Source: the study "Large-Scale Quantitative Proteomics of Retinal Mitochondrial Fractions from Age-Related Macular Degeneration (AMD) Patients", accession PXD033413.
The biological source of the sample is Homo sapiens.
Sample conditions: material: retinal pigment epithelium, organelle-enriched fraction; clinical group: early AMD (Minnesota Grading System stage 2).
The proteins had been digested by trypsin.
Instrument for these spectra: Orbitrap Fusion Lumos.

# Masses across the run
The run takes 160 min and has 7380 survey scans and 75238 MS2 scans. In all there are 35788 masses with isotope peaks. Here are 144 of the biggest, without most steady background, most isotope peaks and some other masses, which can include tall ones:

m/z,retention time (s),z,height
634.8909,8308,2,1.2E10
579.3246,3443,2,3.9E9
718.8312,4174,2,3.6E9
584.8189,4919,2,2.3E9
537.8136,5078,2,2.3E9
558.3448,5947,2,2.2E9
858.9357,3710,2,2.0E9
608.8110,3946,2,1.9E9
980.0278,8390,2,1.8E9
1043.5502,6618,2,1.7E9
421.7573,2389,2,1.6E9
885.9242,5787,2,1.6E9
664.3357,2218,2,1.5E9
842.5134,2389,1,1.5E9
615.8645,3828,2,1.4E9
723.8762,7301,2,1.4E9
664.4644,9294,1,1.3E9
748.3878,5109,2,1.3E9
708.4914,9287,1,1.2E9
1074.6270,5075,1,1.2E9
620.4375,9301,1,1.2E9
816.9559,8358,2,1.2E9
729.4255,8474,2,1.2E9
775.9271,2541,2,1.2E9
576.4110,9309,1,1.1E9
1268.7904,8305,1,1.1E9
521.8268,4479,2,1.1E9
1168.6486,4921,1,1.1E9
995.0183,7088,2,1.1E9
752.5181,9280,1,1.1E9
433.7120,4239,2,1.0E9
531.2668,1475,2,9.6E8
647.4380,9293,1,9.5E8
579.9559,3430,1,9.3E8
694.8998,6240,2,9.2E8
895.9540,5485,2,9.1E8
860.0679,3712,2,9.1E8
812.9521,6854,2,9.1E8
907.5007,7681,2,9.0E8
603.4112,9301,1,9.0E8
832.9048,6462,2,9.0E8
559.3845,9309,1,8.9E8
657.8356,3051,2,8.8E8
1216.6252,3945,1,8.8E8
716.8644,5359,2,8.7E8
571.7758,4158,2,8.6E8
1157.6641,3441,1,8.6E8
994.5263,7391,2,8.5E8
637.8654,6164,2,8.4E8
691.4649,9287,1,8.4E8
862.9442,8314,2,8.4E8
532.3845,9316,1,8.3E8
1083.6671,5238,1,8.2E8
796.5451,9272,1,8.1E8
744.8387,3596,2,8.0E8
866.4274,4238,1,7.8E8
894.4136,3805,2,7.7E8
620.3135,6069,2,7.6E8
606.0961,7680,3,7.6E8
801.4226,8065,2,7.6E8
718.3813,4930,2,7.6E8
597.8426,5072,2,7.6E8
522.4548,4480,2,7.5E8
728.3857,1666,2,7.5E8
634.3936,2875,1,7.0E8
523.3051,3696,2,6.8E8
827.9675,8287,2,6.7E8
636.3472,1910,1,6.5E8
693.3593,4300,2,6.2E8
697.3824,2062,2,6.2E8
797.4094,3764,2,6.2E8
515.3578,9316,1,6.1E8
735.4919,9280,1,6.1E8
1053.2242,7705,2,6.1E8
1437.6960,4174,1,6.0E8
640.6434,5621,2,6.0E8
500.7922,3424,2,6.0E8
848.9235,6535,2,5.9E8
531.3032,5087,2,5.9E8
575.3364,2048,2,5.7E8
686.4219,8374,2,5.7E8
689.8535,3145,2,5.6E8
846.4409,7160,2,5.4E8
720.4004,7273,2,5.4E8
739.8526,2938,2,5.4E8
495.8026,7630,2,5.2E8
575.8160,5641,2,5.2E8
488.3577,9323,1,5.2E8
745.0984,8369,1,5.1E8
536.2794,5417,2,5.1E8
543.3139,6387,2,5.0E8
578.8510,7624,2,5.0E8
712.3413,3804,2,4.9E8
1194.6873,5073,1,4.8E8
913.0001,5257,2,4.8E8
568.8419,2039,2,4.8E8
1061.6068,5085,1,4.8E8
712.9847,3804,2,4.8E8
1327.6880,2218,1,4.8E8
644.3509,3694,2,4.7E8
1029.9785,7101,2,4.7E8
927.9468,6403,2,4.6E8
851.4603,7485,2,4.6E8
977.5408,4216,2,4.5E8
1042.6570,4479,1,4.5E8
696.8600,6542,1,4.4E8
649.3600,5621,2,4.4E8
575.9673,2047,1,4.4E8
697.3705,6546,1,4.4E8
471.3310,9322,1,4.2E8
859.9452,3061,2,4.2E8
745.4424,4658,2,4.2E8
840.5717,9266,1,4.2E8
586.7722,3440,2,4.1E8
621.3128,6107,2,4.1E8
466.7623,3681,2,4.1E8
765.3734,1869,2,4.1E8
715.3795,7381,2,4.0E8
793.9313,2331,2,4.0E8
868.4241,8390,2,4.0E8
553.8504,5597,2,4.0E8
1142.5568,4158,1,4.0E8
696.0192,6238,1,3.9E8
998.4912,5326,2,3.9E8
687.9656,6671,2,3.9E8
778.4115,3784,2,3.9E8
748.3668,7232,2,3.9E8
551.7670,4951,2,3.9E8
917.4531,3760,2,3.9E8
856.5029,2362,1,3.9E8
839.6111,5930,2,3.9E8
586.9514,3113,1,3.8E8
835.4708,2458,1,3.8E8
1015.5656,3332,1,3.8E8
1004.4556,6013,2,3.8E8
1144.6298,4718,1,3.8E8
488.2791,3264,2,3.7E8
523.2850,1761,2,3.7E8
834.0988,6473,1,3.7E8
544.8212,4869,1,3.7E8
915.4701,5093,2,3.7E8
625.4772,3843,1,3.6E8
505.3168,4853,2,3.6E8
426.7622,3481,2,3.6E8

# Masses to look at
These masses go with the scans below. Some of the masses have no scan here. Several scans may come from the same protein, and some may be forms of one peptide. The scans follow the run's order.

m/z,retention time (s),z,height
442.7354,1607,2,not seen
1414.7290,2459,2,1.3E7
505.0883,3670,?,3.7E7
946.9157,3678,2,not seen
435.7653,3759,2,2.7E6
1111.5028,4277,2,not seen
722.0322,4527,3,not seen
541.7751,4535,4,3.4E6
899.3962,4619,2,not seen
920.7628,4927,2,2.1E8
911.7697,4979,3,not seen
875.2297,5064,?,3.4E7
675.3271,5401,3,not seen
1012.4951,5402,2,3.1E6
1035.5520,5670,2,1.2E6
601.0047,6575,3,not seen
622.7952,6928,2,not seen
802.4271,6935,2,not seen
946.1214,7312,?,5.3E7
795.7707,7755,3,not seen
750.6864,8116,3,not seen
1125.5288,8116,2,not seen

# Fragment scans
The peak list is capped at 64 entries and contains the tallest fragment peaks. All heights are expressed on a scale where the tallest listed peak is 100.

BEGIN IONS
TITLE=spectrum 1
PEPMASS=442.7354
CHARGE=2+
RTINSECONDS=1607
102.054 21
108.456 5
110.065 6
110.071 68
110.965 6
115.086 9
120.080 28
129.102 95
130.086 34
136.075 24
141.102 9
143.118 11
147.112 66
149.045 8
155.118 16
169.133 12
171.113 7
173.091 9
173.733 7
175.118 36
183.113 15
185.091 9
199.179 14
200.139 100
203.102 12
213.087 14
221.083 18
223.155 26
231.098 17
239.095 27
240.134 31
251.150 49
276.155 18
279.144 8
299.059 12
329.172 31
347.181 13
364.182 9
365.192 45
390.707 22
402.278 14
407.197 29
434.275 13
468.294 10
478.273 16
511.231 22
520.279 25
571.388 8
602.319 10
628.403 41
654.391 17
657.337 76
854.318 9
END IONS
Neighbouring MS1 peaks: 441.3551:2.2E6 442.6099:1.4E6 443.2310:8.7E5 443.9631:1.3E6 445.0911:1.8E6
What it could be:
#1 NIHIMEK [near certain, 99%]
Protein: Serum paraoxonase/lactonase 3 (PON3, Q15166)
Matched peaks:
- Imm-E, 102.05
- Imm-H, 110.07
- y1-H2O, 129.10
- y1-NH3, 130.09
- y1, 147.11
- a2, 200.14
- internal-IH-CO, 223.16
- internal-IH, 251.15
- y2, 276.16
- y5++, 329.17
- b3-H2O, 347.18
- b3, 365.19
- y3, 407.20
- b4, 478.27
- internal-HIME, 511.23
- y4, 520.28
- y5, 657.34

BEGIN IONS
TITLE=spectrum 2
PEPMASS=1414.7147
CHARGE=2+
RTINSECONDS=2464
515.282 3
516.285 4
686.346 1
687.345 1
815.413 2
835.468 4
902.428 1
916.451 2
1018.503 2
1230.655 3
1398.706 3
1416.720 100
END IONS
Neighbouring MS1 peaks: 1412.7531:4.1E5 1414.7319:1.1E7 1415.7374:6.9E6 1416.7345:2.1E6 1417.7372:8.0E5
What it could be:
#1 AISEAGIFC(+57.02)LVNHVSFC(+57.02)YLIVLM(+15.99)R [toss-up, 60%]
#2 something else [toss-up, 40%]
Protein: Nephrocystin-1 (NPHP1, O15259), if the peptide is right
Matched peaks:
- y9, 1230.66
- y11-H2O, 1398.71
- y11, 1416.72

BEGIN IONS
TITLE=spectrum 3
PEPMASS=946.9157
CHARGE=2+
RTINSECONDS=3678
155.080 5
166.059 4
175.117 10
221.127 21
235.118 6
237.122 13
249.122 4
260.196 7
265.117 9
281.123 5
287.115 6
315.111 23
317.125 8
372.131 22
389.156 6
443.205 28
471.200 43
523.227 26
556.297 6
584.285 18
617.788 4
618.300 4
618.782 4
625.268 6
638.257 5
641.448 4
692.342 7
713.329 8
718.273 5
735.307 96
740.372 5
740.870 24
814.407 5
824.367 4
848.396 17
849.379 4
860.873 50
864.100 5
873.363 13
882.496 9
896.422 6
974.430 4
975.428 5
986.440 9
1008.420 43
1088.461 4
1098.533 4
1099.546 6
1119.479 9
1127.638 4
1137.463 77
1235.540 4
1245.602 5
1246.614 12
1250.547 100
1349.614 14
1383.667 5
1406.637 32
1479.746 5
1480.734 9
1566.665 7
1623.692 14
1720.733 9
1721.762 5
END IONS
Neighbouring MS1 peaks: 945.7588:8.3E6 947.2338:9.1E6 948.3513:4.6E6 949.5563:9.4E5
What it could be:
#1 TAPGC(+57.02)GVIEC(+57.02)IPDC(+57.02)TSR [near certain, 99%]
Protein: Phosphatidylinositol 4-kinase alpha (PI4KA, P42356) (or a close relative)
Matched peaks:
- b2-H2O, 155.08
- y1, 175.12
- internal-PGC(+57.02), 315.11
- internal-C(+57.02)GV, 317.13
- internal-PGC(+57.02)G, 372.13
- internal-PGC(+57.02)GV, 471.20
- y4, 523.23
- internal-PGC(+57.02)GVI, 584.29
- b7-H2O, 625.27
- y5, 638.26
- y6, 735.31
- y7, 848.40
- y15++, 860.87
- y8, 1008.42
- y9, 1137.46
- y10, 1250.55
- y11, 1349.61
- y12, 1406.64
- y13, 1566.67
- y14, 1623.69
- y15, 1720.73

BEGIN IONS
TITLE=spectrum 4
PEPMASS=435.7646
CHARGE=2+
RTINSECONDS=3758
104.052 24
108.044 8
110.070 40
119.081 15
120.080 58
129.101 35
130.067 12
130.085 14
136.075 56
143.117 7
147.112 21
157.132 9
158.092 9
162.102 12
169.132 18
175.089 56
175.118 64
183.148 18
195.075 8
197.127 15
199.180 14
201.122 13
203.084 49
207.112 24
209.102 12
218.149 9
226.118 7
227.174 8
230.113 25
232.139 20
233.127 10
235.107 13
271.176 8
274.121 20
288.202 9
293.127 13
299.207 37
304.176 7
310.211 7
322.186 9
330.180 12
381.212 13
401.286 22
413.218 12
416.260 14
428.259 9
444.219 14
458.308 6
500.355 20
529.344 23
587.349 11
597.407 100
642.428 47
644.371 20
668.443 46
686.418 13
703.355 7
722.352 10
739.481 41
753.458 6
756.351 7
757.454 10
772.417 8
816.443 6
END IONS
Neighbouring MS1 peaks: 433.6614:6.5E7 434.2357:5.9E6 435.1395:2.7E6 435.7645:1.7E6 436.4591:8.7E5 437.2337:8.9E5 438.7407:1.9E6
What it could be:
#1 MAAPVLLR [near certain, 99%]
Protein: Vitamin K epoxide reductase complex subunit 1-like protein 1 (VKORC1L1, Q8N0U8)
Matched peaks:
- Imm-M, 104.05
- y1-NH3, 158.09
- a2, 175.09
- y1, 175.12
- b2, 203.08
- y2-NH3, 271.18
- b3, 274.12
- y2, 288.20
- y5++, 299.21
- internal-PVL, 310.21
- y3, 401.29
- y4, 500.36
- y5, 597.41
- y6, 668.44
- y7, 739.48

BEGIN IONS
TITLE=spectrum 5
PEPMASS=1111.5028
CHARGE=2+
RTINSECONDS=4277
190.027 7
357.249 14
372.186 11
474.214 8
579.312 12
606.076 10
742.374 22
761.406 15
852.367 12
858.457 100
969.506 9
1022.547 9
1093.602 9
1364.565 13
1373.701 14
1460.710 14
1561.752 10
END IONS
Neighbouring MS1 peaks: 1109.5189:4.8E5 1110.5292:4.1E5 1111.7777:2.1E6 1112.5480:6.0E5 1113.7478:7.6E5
What it could be:
#1 TGVNC(+57.02)ETSC(+57.02)VQQPPC(+57.02)FPLK [very likely, 90%]
Protein: Myeloperoxidase (MPO, P05164)
Matched peaks:
- y3, 357.25
- b4, 372.19
- y6, 761.41
- y7, 858.46
- b12, 1364.57
- y12, 1460.71
- y13, 1561.75

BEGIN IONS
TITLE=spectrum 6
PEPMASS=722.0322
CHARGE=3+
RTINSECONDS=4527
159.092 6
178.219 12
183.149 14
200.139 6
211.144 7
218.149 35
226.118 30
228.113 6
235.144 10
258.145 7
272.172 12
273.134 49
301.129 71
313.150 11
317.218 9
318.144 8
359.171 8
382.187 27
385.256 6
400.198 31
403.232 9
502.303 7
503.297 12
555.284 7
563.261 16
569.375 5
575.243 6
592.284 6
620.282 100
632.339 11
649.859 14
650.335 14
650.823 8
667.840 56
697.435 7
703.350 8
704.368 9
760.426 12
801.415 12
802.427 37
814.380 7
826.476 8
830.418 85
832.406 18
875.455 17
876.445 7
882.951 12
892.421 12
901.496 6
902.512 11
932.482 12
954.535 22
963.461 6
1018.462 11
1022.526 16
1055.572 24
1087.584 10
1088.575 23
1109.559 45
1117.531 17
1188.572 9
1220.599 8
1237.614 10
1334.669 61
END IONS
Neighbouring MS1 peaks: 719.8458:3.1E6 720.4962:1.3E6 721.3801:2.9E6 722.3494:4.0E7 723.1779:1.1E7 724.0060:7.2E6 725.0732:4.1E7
What it could be:
#1 HYVYGPLPQSFDKEWVAK [near certain, 99%]
Protein: Cytochrome c oxidase subunit 4 isoform 1, mitochondrial (COX4I1, P13073)
Matched peaks:
- Imm-W, 159.09
- internal-PL-CO, 183.15
- y2-H2O, 200.14
- internal-PL, 211.14
- y2, 218.15
- internal-PQ, 226.12
- internal-KE, 258.15
- a2, 273.13
- b2, 301.13
- internal-PQS, 313.15
- y3, 317.22
- internal-YGP, 318.14
- b6++, 359.17
- b3-H2O, 382.19
- b3, 400.20
- y4, 503.30
- y9++, 555.28
- b4, 563.26
- internal-PQSFD, 575.24
- a5, 592.28
- b5, 620.28
- y5, 632.34
- y11++, 667.84
- y6, 760.43
- y14++, 801.42
- a7, 802.43
- b7, 830.42
- y7, 875.46
- y15++, 882.95
- y16++, 932.48
- y8, 1022.53
- y9, 1109.56
- y10-NH3, 1220.60
- y10, 1237.61
- y11, 1334.67

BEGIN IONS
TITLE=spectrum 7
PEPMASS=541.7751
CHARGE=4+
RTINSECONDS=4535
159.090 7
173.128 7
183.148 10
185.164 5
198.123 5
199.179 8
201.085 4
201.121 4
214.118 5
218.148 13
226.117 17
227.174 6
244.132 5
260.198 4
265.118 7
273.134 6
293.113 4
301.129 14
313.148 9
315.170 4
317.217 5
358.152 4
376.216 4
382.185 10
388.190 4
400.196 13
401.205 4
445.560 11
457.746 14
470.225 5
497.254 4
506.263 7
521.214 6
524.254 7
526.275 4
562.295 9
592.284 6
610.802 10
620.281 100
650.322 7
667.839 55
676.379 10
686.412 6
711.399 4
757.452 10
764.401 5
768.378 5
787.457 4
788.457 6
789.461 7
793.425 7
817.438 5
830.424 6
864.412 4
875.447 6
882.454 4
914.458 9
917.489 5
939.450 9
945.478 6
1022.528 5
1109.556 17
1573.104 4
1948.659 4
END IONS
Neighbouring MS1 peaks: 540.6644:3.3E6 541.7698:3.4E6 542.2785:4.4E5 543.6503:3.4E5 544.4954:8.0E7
The same neutral mass as scan 6, in a different charge state and at about the same time. Shared peaks include that scan's b5, b7, y2, y3, y7, y8, y9 and y11++.
What it could be:
#1 HYVYGPLPQSFDKEWVAK [near certain, 99%]
Protein: Cytochrome c oxidase subunit 4 isoform 1, mitochondrial (COX4I1, P13073)
Matched peaks:
- Imm-W, 159.09
- internal-PQ-CO, 198.12
- y2-NH3, 201.12
- y2, 218.15
- internal-PQ, 226.12
- a2, 273.13
- b2, 301.13
- internal-PQS, 313.15
- y3, 317.22
- b3-H2O, 382.19
- b3, 400.20
- y11+++, 445.56
- a5, 592.28
- y10-NH3++, 610.80
- b5, 620.28
- y11++, 667.84
- y13-NH3++, 764.40
- b7, 830.42
- y7, 875.45
- y8, 1022.53
- y9, 1109.56

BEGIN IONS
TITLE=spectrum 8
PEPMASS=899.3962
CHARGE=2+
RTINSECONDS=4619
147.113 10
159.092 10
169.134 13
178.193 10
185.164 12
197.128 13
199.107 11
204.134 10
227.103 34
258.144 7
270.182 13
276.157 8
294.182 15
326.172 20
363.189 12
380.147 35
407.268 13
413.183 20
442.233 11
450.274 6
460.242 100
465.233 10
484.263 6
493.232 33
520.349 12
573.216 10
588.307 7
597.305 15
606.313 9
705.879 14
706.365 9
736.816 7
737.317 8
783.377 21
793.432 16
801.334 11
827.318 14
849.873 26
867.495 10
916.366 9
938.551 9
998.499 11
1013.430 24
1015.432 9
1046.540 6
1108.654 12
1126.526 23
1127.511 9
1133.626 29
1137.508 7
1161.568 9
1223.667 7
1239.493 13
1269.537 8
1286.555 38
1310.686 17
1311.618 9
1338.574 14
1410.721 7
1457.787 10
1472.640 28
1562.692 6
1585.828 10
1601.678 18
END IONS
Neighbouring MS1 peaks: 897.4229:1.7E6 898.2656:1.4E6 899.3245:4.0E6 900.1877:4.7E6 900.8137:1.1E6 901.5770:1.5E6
What it could be:
#1 VPEWC(+57.02)LDDWHPSEK [near certain, 99%]
Protein: NADH dehydrogenase [ubiquinone] 1 beta subcomplex subunit 9 (NDUFB9, Q9Y6M9)
Matched peaks:
- y1, 147.11
- Imm-W, 159.09
- a2, 169.13
- b2, 197.13
- internal-PE-CO, 199.11
- internal-PE, 227.10
- y2-H2O, 258.14
- y2, 276.16
- b3, 326.17
- y3, 363.19
- internal-PEW, 413.18
- y4-H2O, 442.23
- y4, 460.24
- internal-PEWC(+57.02), 573.22
- y5, 597.31
- y11++, 736.82
- y11++ 13C, 737.32
- y6, 783.38
- y12++, 801.33
- y13++, 849.87
- y8, 1013.43
- b8, 1015.43
- y9, 1126.53
- y10-NH3, 1269.54
- y10, 1286.56
- b10, 1338.57
- y11, 1472.64
- y12, 1601.68

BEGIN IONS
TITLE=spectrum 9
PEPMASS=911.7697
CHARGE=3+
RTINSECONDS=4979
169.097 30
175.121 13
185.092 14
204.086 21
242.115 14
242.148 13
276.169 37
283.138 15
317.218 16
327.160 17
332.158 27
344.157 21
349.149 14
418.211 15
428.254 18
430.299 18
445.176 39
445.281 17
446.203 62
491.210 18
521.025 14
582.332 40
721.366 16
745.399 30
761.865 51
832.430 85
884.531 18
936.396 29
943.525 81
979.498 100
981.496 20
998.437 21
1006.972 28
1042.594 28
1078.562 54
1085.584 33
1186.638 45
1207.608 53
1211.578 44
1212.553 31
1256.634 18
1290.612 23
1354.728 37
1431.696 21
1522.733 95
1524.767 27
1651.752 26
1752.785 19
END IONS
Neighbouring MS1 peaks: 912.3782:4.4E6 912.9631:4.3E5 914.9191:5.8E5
What it could be:
#1 FKPAYNPYTEPSMEVFSYHQGLK [near certain, 99%]
Protein: Phenylalanine--tRNA ligase alpha subunit (FARSA, Q9Y285)
Matched peaks:
- internal-PA, 169.10
- internal-PS, 185.09
- b2, 276.17
- y3, 317.22
- internal-PAY, 332.16
- internal-AYN, 349.15
- y4-NH3, 428.25
- internal-EPSM, 445.18
- y4, 445.28
- internal-PAYN, 446.20
- internal-PYTE, 491.21
- y5, 582.33
- b6, 721.37
- y6, 745.40
- y13++, 761.87
- y7, 832.43
- y8, 979.50
- b8, 981.50
- y17++, 1006.97
- y9, 1078.56
- y10, 1207.61
- b10, 1211.58
- b11-H2O, 1290.61
- y13, 1522.73
- y14, 1651.75

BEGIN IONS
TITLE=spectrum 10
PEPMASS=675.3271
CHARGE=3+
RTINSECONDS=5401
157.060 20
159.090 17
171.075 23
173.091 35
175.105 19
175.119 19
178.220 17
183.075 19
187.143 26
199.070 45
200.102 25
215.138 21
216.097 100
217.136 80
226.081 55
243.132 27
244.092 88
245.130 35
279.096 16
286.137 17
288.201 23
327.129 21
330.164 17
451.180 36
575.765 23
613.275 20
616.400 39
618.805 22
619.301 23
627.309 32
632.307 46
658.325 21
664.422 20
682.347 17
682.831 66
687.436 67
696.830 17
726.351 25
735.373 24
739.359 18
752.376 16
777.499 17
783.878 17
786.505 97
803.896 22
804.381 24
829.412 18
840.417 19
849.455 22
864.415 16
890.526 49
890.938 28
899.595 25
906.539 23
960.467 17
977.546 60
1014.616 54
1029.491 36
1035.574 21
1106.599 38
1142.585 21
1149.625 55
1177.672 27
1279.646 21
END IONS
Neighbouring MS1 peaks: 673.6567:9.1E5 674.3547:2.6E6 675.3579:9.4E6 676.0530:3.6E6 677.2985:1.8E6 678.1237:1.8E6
What it could be:
#1 NETLDATHLAEFHQIEGV [near certain, 99%]
Protein: Phenylalanine--tRNA ligase alpha subunit (FARSA, Q9Y285)
Matched peaks:
- y2, 175.11
- a2, 216.10
- b2-H2O, 226.08
- b2, 244.09
- y3-H2O, 286.14
- b3-H2O, 327.13
- internal-TLD, 330.16
- y6, 682.35
- y13++, 726.35
- y14++, 783.88
- b14++, 804.38
- y7, 829.41
- y15++, 840.42
- y16++, 890.94
- y9, 1029.49
- y10, 1142.59
- y11, 1279.65

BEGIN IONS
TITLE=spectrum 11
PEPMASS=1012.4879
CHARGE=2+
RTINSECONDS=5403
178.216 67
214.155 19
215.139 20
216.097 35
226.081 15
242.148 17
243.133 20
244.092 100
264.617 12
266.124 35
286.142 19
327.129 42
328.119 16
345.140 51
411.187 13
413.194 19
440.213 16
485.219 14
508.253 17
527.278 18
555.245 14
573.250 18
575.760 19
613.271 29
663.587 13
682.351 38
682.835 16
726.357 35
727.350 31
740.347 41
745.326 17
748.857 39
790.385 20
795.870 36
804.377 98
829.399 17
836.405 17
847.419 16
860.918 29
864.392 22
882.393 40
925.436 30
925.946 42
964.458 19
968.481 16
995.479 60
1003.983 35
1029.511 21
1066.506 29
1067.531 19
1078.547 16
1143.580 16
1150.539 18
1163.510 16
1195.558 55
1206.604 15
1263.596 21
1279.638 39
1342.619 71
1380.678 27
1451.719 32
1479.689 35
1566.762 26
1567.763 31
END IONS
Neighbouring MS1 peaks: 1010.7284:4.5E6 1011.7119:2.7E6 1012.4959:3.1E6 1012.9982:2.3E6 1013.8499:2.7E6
Same neutral mass as scan 10, at another charge and at about the same time. Recurring here: that scan's b2, b14++, y6, y9, y11 and y13++.
What it could be:
#1 NETLDATHLAEFHQIEGV [near certain, 99%]
Protein: Phenylalanine--tRNA ligase alpha subunit (FARSA, Q9Y285)
Matched peaks:
- internal-QI-CO, 214.16
- internal-TL, 215.14
- a2, 216.10
- b2-H2O, 226.08
- internal-QI, 242.15
- internal-IE, 243.13
- b2, 244.09
- internal-HQ, 266.12
- y3-H2O, 286.14
- b3-H2O, 327.13
- b3-NH3, 328.12
- b3, 345.14
- internal-FHQ, 413.19
- b4-H2O, 440.21
- internal-HQIE, 508.25
- y5-H2O, 527.28
- b5-H2O, 555.25
- b5, 573.25
- y6, 682.35
- y13++, 726.36
- b13++, 740.35
- b7, 745.33
- b14-NH3++, 795.87
- b14++, 804.38
- b15++, 860.92
- b8-H2O, 864.39
- b8, 882.39
- b16++, 925.44
- b9, 995.48
- precursor-NH3++, 1003.98
- y9, 1029.51
- b10, 1066.51
- b11, 1195.56
- y11, 1279.64
- b12, 1342.62
- y12, 1380.68
- y13, 1451.72
- b13, 1479.69
- y14, 1566.76
- y14 13C, 1567.76

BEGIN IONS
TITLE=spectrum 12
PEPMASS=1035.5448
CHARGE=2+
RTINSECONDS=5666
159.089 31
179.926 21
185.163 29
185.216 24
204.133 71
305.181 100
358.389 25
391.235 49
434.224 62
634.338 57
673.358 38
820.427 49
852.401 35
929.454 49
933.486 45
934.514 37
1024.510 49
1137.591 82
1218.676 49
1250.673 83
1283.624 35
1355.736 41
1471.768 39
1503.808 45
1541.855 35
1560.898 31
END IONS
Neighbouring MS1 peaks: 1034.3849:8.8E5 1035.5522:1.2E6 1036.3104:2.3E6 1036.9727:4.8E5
What it could be:
#1 VLGTASADHTALLWSIETGK [near certain, 99%]
Protein: WD repeat-containing protein 37 (WDR37, Q9Y2I8)
Matched peaks:
- Imm-W, 159.09
- a2, 185.16
- y2, 204.13
- y3, 305.18
- y4, 434.22
- y6, 634.34
- y7, 820.43
- y18++, 929.45
- y8, 933.49
- b11, 1024.51
- b12, 1137.59
- y11, 1218.68
- b13, 1250.67
- y12, 1355.74

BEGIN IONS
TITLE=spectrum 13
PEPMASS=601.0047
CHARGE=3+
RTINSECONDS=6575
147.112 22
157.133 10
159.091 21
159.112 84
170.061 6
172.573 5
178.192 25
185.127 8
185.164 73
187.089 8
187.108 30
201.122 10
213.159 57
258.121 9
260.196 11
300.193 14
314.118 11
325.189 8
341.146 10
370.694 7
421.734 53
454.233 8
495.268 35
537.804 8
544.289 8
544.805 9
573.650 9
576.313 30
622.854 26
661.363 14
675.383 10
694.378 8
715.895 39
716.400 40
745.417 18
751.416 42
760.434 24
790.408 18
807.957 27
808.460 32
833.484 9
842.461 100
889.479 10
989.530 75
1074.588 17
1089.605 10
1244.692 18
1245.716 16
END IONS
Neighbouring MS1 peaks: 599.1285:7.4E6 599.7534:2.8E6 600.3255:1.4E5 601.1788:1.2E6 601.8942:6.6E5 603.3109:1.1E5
What it could be:
#1 SVIAWGLSLERPTMIK [very likely, 90%]
Protein: Phenylalanine--tRNA ligase alpha subunit (FARSA, Q9Y285)
Matched peaks:
- y1, 147.11
- Imm-W, 159.09
- a2, 159.11
- b2, 187.11
- y2, 260.20
- b3, 300.19
- y9++, 537.80
- y11++, 622.85
- y12++, 715.90
- y12++ 13C, 716.40
- y13++, 751.42
- y14++, 807.96
- y14++ 13C, 808.46
- y9, 1074.59
- y11, 1244.69

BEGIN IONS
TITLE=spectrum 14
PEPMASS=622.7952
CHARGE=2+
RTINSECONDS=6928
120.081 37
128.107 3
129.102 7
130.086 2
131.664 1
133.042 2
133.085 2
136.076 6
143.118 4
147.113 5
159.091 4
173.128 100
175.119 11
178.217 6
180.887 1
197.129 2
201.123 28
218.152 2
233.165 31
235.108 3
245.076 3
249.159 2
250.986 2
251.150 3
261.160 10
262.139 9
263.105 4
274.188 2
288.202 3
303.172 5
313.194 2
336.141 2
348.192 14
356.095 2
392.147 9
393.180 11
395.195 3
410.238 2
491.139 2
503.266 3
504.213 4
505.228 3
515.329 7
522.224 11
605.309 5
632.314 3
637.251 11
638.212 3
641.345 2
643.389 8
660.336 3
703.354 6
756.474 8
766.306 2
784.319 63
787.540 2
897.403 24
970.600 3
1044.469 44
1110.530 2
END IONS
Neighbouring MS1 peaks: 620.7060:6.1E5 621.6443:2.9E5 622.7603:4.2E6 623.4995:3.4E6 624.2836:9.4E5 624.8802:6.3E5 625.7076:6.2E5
What it could be:
#1 SIFIFDEMDK [near certain, 98%]
Protein: Torsin-1A (TOR1A, O14656) (or a close relative)
Matched peaks:
- Imm-F, 120.08
- y1-H2O, 129.10
- y1-NH3, 130.09
- y1, 147.11
- a2, 173.13
- b2, 201.12
- internal-IF-CO, 233.17
- internal-FD-CO, 235.11
- internal-DE, 245.08
- internal-IF, 261.16
- y2, 262.14
- internal-FD, 263.11
- b3, 348.19
- internal-FDE, 392.15
- y3, 393.18
- y4-H2O, 504.21
- internal-IFDE, 505.23
- y4, 522.22
- y5, 637.25
- y6-H2O, 766.31
- y6, 784.32
- y7, 897.40
- y8, 1044.47

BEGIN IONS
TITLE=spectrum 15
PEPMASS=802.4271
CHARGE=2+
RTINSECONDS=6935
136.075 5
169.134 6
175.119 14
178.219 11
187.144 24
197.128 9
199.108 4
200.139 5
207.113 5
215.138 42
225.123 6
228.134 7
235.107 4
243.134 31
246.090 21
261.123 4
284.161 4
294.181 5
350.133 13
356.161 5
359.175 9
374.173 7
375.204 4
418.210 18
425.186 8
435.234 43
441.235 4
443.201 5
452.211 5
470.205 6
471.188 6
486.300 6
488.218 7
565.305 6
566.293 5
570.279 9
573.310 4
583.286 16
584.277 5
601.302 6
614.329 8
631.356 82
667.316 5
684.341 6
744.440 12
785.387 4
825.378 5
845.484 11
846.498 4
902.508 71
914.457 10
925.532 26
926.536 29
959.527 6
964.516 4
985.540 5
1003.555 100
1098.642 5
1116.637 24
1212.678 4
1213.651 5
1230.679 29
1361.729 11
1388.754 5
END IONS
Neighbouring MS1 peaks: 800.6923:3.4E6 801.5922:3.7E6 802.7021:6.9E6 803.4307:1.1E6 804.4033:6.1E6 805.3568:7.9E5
What it could be:
#1 ELMNLTGTIPVPYR [near certain, 99%]
Protein: Tumor susceptibility gene 101 protein (TSG101, Q99816)
Matched peaks:
- Imm-Y, 136.08
- internal-PV-CO, 169.13
- y1, 175.12
- internal-PV, 197.13
- internal-NL-CO, 200.14
- a2, 215.14
- b2-H2O, 225.12
- internal-NL, 228.13
- b2, 243.13
- internal-MN, 246.09
- internal-PY, 261.12
- internal-PVP, 294.18
- b3-H2O, 356.16
- internal-LMN, 359.18
- b3, 374.17
- y3-NH3, 418.21
- y3, 435.23
- b4-H2O, 470.21
- b4-NH3, 471.19
- b4, 488.22
- b5-H2O, 583.29
- b5-NH3, 584.28
- b5, 601.30
- y5-NH3, 614.33
- y5, 631.36
- b6-H2O, 684.34
- y6, 744.44
- y7, 845.48
- y8, 902.51
- y9-H2O, 985.54
- y9, 1003.56
- y10, 1116.64
- y11-H2O, 1212.68
- y11-NH3, 1213.65
- y11, 1230.68
- y12, 1361.73

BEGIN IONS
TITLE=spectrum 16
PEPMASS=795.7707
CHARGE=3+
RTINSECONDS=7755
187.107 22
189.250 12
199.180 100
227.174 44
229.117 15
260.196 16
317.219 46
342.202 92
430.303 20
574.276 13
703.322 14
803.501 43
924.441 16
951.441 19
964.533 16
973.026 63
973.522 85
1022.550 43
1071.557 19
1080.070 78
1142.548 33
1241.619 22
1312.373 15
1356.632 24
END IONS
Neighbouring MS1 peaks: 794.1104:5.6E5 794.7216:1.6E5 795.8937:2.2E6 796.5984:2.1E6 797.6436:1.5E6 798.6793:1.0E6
What it could be:
#1 LLDVGTNNEELLRDPLYIGLK [very likely, 90%]
Protein: NADP-dependent malic enzyme, mitochondrial (ME3, Q16798)
Matched peaks:
- a2, 199.18
- b2, 227.17
- internal-LD, 229.12
- y2, 260.20
- y3, 317.22
- b3, 342.20
- y4, 430.30
- y7, 803.50
- y17++, 973.03
- y17++ 13C, 973.52
- y18++, 1022.55
- y19-NH3++, 1071.56
- y19++, 1080.07

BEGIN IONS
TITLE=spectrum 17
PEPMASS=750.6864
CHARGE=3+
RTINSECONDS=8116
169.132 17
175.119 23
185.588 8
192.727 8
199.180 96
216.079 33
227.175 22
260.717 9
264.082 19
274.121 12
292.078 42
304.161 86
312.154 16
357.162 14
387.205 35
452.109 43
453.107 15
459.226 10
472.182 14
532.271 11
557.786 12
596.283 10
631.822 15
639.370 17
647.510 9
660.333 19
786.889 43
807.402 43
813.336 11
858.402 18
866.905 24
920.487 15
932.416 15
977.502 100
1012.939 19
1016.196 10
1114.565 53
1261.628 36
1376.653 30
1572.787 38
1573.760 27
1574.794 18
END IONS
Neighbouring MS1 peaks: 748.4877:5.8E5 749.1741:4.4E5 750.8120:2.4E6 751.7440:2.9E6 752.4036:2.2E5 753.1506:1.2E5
What it could be:
#1 LLC(+57.02)MC(+57.02)PVDFHGIFQLDER [near certain, 99%]
Protein: Phosphatidylinositol 4-kinase alpha (PI4KA, P42356)
Matched peaks:
- y1, 175.12
- a2, 199.18
- b2, 227.18
- internal-C(+57.02)M-CO, 264.08
- internal-LC(+57.02), 274.12
- internal-C(+57.02)M, 292.08
- y2, 304.16
- internal-PVD, 312.15
- b3, 387.21
- internal-C(+57.02)MC(+57.02), 452.11
- internal-PVDF, 459.23
- internal-C(+57.02)PVD, 472.18
- y4, 532.27
- y9++, 557.79
- internal-PVDFH, 596.28
- y5, 660.33
- y13++, 786.89
- y6, 807.40
- y14-NH3++, 858.40
- y14++, 866.91
- y7, 920.49
- y15++, 932.42
- y8, 977.50
- y9, 1114.57
- y10, 1261.63
- y11, 1376.65
- y13, 1572.79

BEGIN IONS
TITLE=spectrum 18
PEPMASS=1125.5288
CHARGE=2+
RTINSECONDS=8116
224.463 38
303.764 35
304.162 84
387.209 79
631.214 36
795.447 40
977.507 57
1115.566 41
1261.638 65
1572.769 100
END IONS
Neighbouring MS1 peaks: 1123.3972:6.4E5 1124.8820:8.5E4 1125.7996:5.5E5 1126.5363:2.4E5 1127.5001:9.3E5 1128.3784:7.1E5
Same neutral mass as scan 17, in a different charge state and at about the same time. The peaks in common include scan 17's b3, y2, y8, y10 and y13.
What it could be:
#1 LLC(+57.02)MC(+57.02)PVDFHGIFQLDER [very likely, 90%]
Protein: Phosphatidylinositol 4-kinase alpha (PI4KA, P42356)
Matched peaks:
- y2, 304.16
- b3, 387.21
- y8, 977.51
- y10, 1261.64
- y13, 1572.77

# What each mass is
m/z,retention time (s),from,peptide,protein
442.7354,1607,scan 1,NIHIMEK,PON3
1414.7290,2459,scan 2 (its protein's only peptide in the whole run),AISEAGIFC(+57.02)LVNHVSFC(+57.02)YLIVLM(+15.99)R (uncertain),"NPHP1, if the peptide is right (rests on one peptide)"
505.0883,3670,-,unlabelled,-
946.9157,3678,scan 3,TAPGC(+57.02)GVIEC(+57.02)IPDC(+57.02)TSR,PI4KA (or a close relative)
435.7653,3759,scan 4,MAAPVLLR,VKORC1L1
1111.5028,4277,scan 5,TGVNC(+57.02)ETSC(+57.02)VQQPPC(+57.02)FPLK,MPO
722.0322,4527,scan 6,HYVYGPLPQSFDKEWVAK,COX4I1
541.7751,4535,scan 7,HYVYGPLPQSFDKEWVAK,COX4I1
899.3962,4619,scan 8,VPEWC(+57.02)LDDWHPSEK,NDUFB9
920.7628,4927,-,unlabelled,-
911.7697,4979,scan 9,FKPAYNPYTEPSMEVFSYHQGLK,FARSA
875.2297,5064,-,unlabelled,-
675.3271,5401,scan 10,NETLDATHLAEFHQIEGV,FARSA
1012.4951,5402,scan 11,NETLDATHLAEFHQIEGV,FARSA
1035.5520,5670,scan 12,VLGTASADHTALLWSIETGK,WDR37
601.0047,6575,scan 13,SVIAWGLSLERPTMIK,FARSA
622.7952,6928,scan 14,SIFIFDEMDK,TOR1A (or a close relative)
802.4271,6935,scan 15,ELMNLTGTIPVPYR,TSG101
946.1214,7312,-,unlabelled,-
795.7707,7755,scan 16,LLDVGTNNEELLRDPLYIGLK,ME3
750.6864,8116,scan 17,LLC(+57.02)MC(+57.02)PVDFHGIFQLDER,PI4KA
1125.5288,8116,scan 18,LLC(+57.02)MC(+57.02)PVDFHGIFQLDER,PI4KA

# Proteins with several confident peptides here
- Scans 3, 17 and 18: 2 peptides of Phosphatidylinositol 4-kinase alpha (PI4KA, P42356). These scans cover residues 56-73 and 1889-1905 of its 2102 residues. 1 of the peptides could also come from a close relative.
- Scans 9, 10, 11 and 13: 3 peptides of Phenylalanine--tRNA ligase alpha subunit (FARSA, Q9Y285). These scans cover residues 359-376, 405-427 and 453-468 of its 508 residues.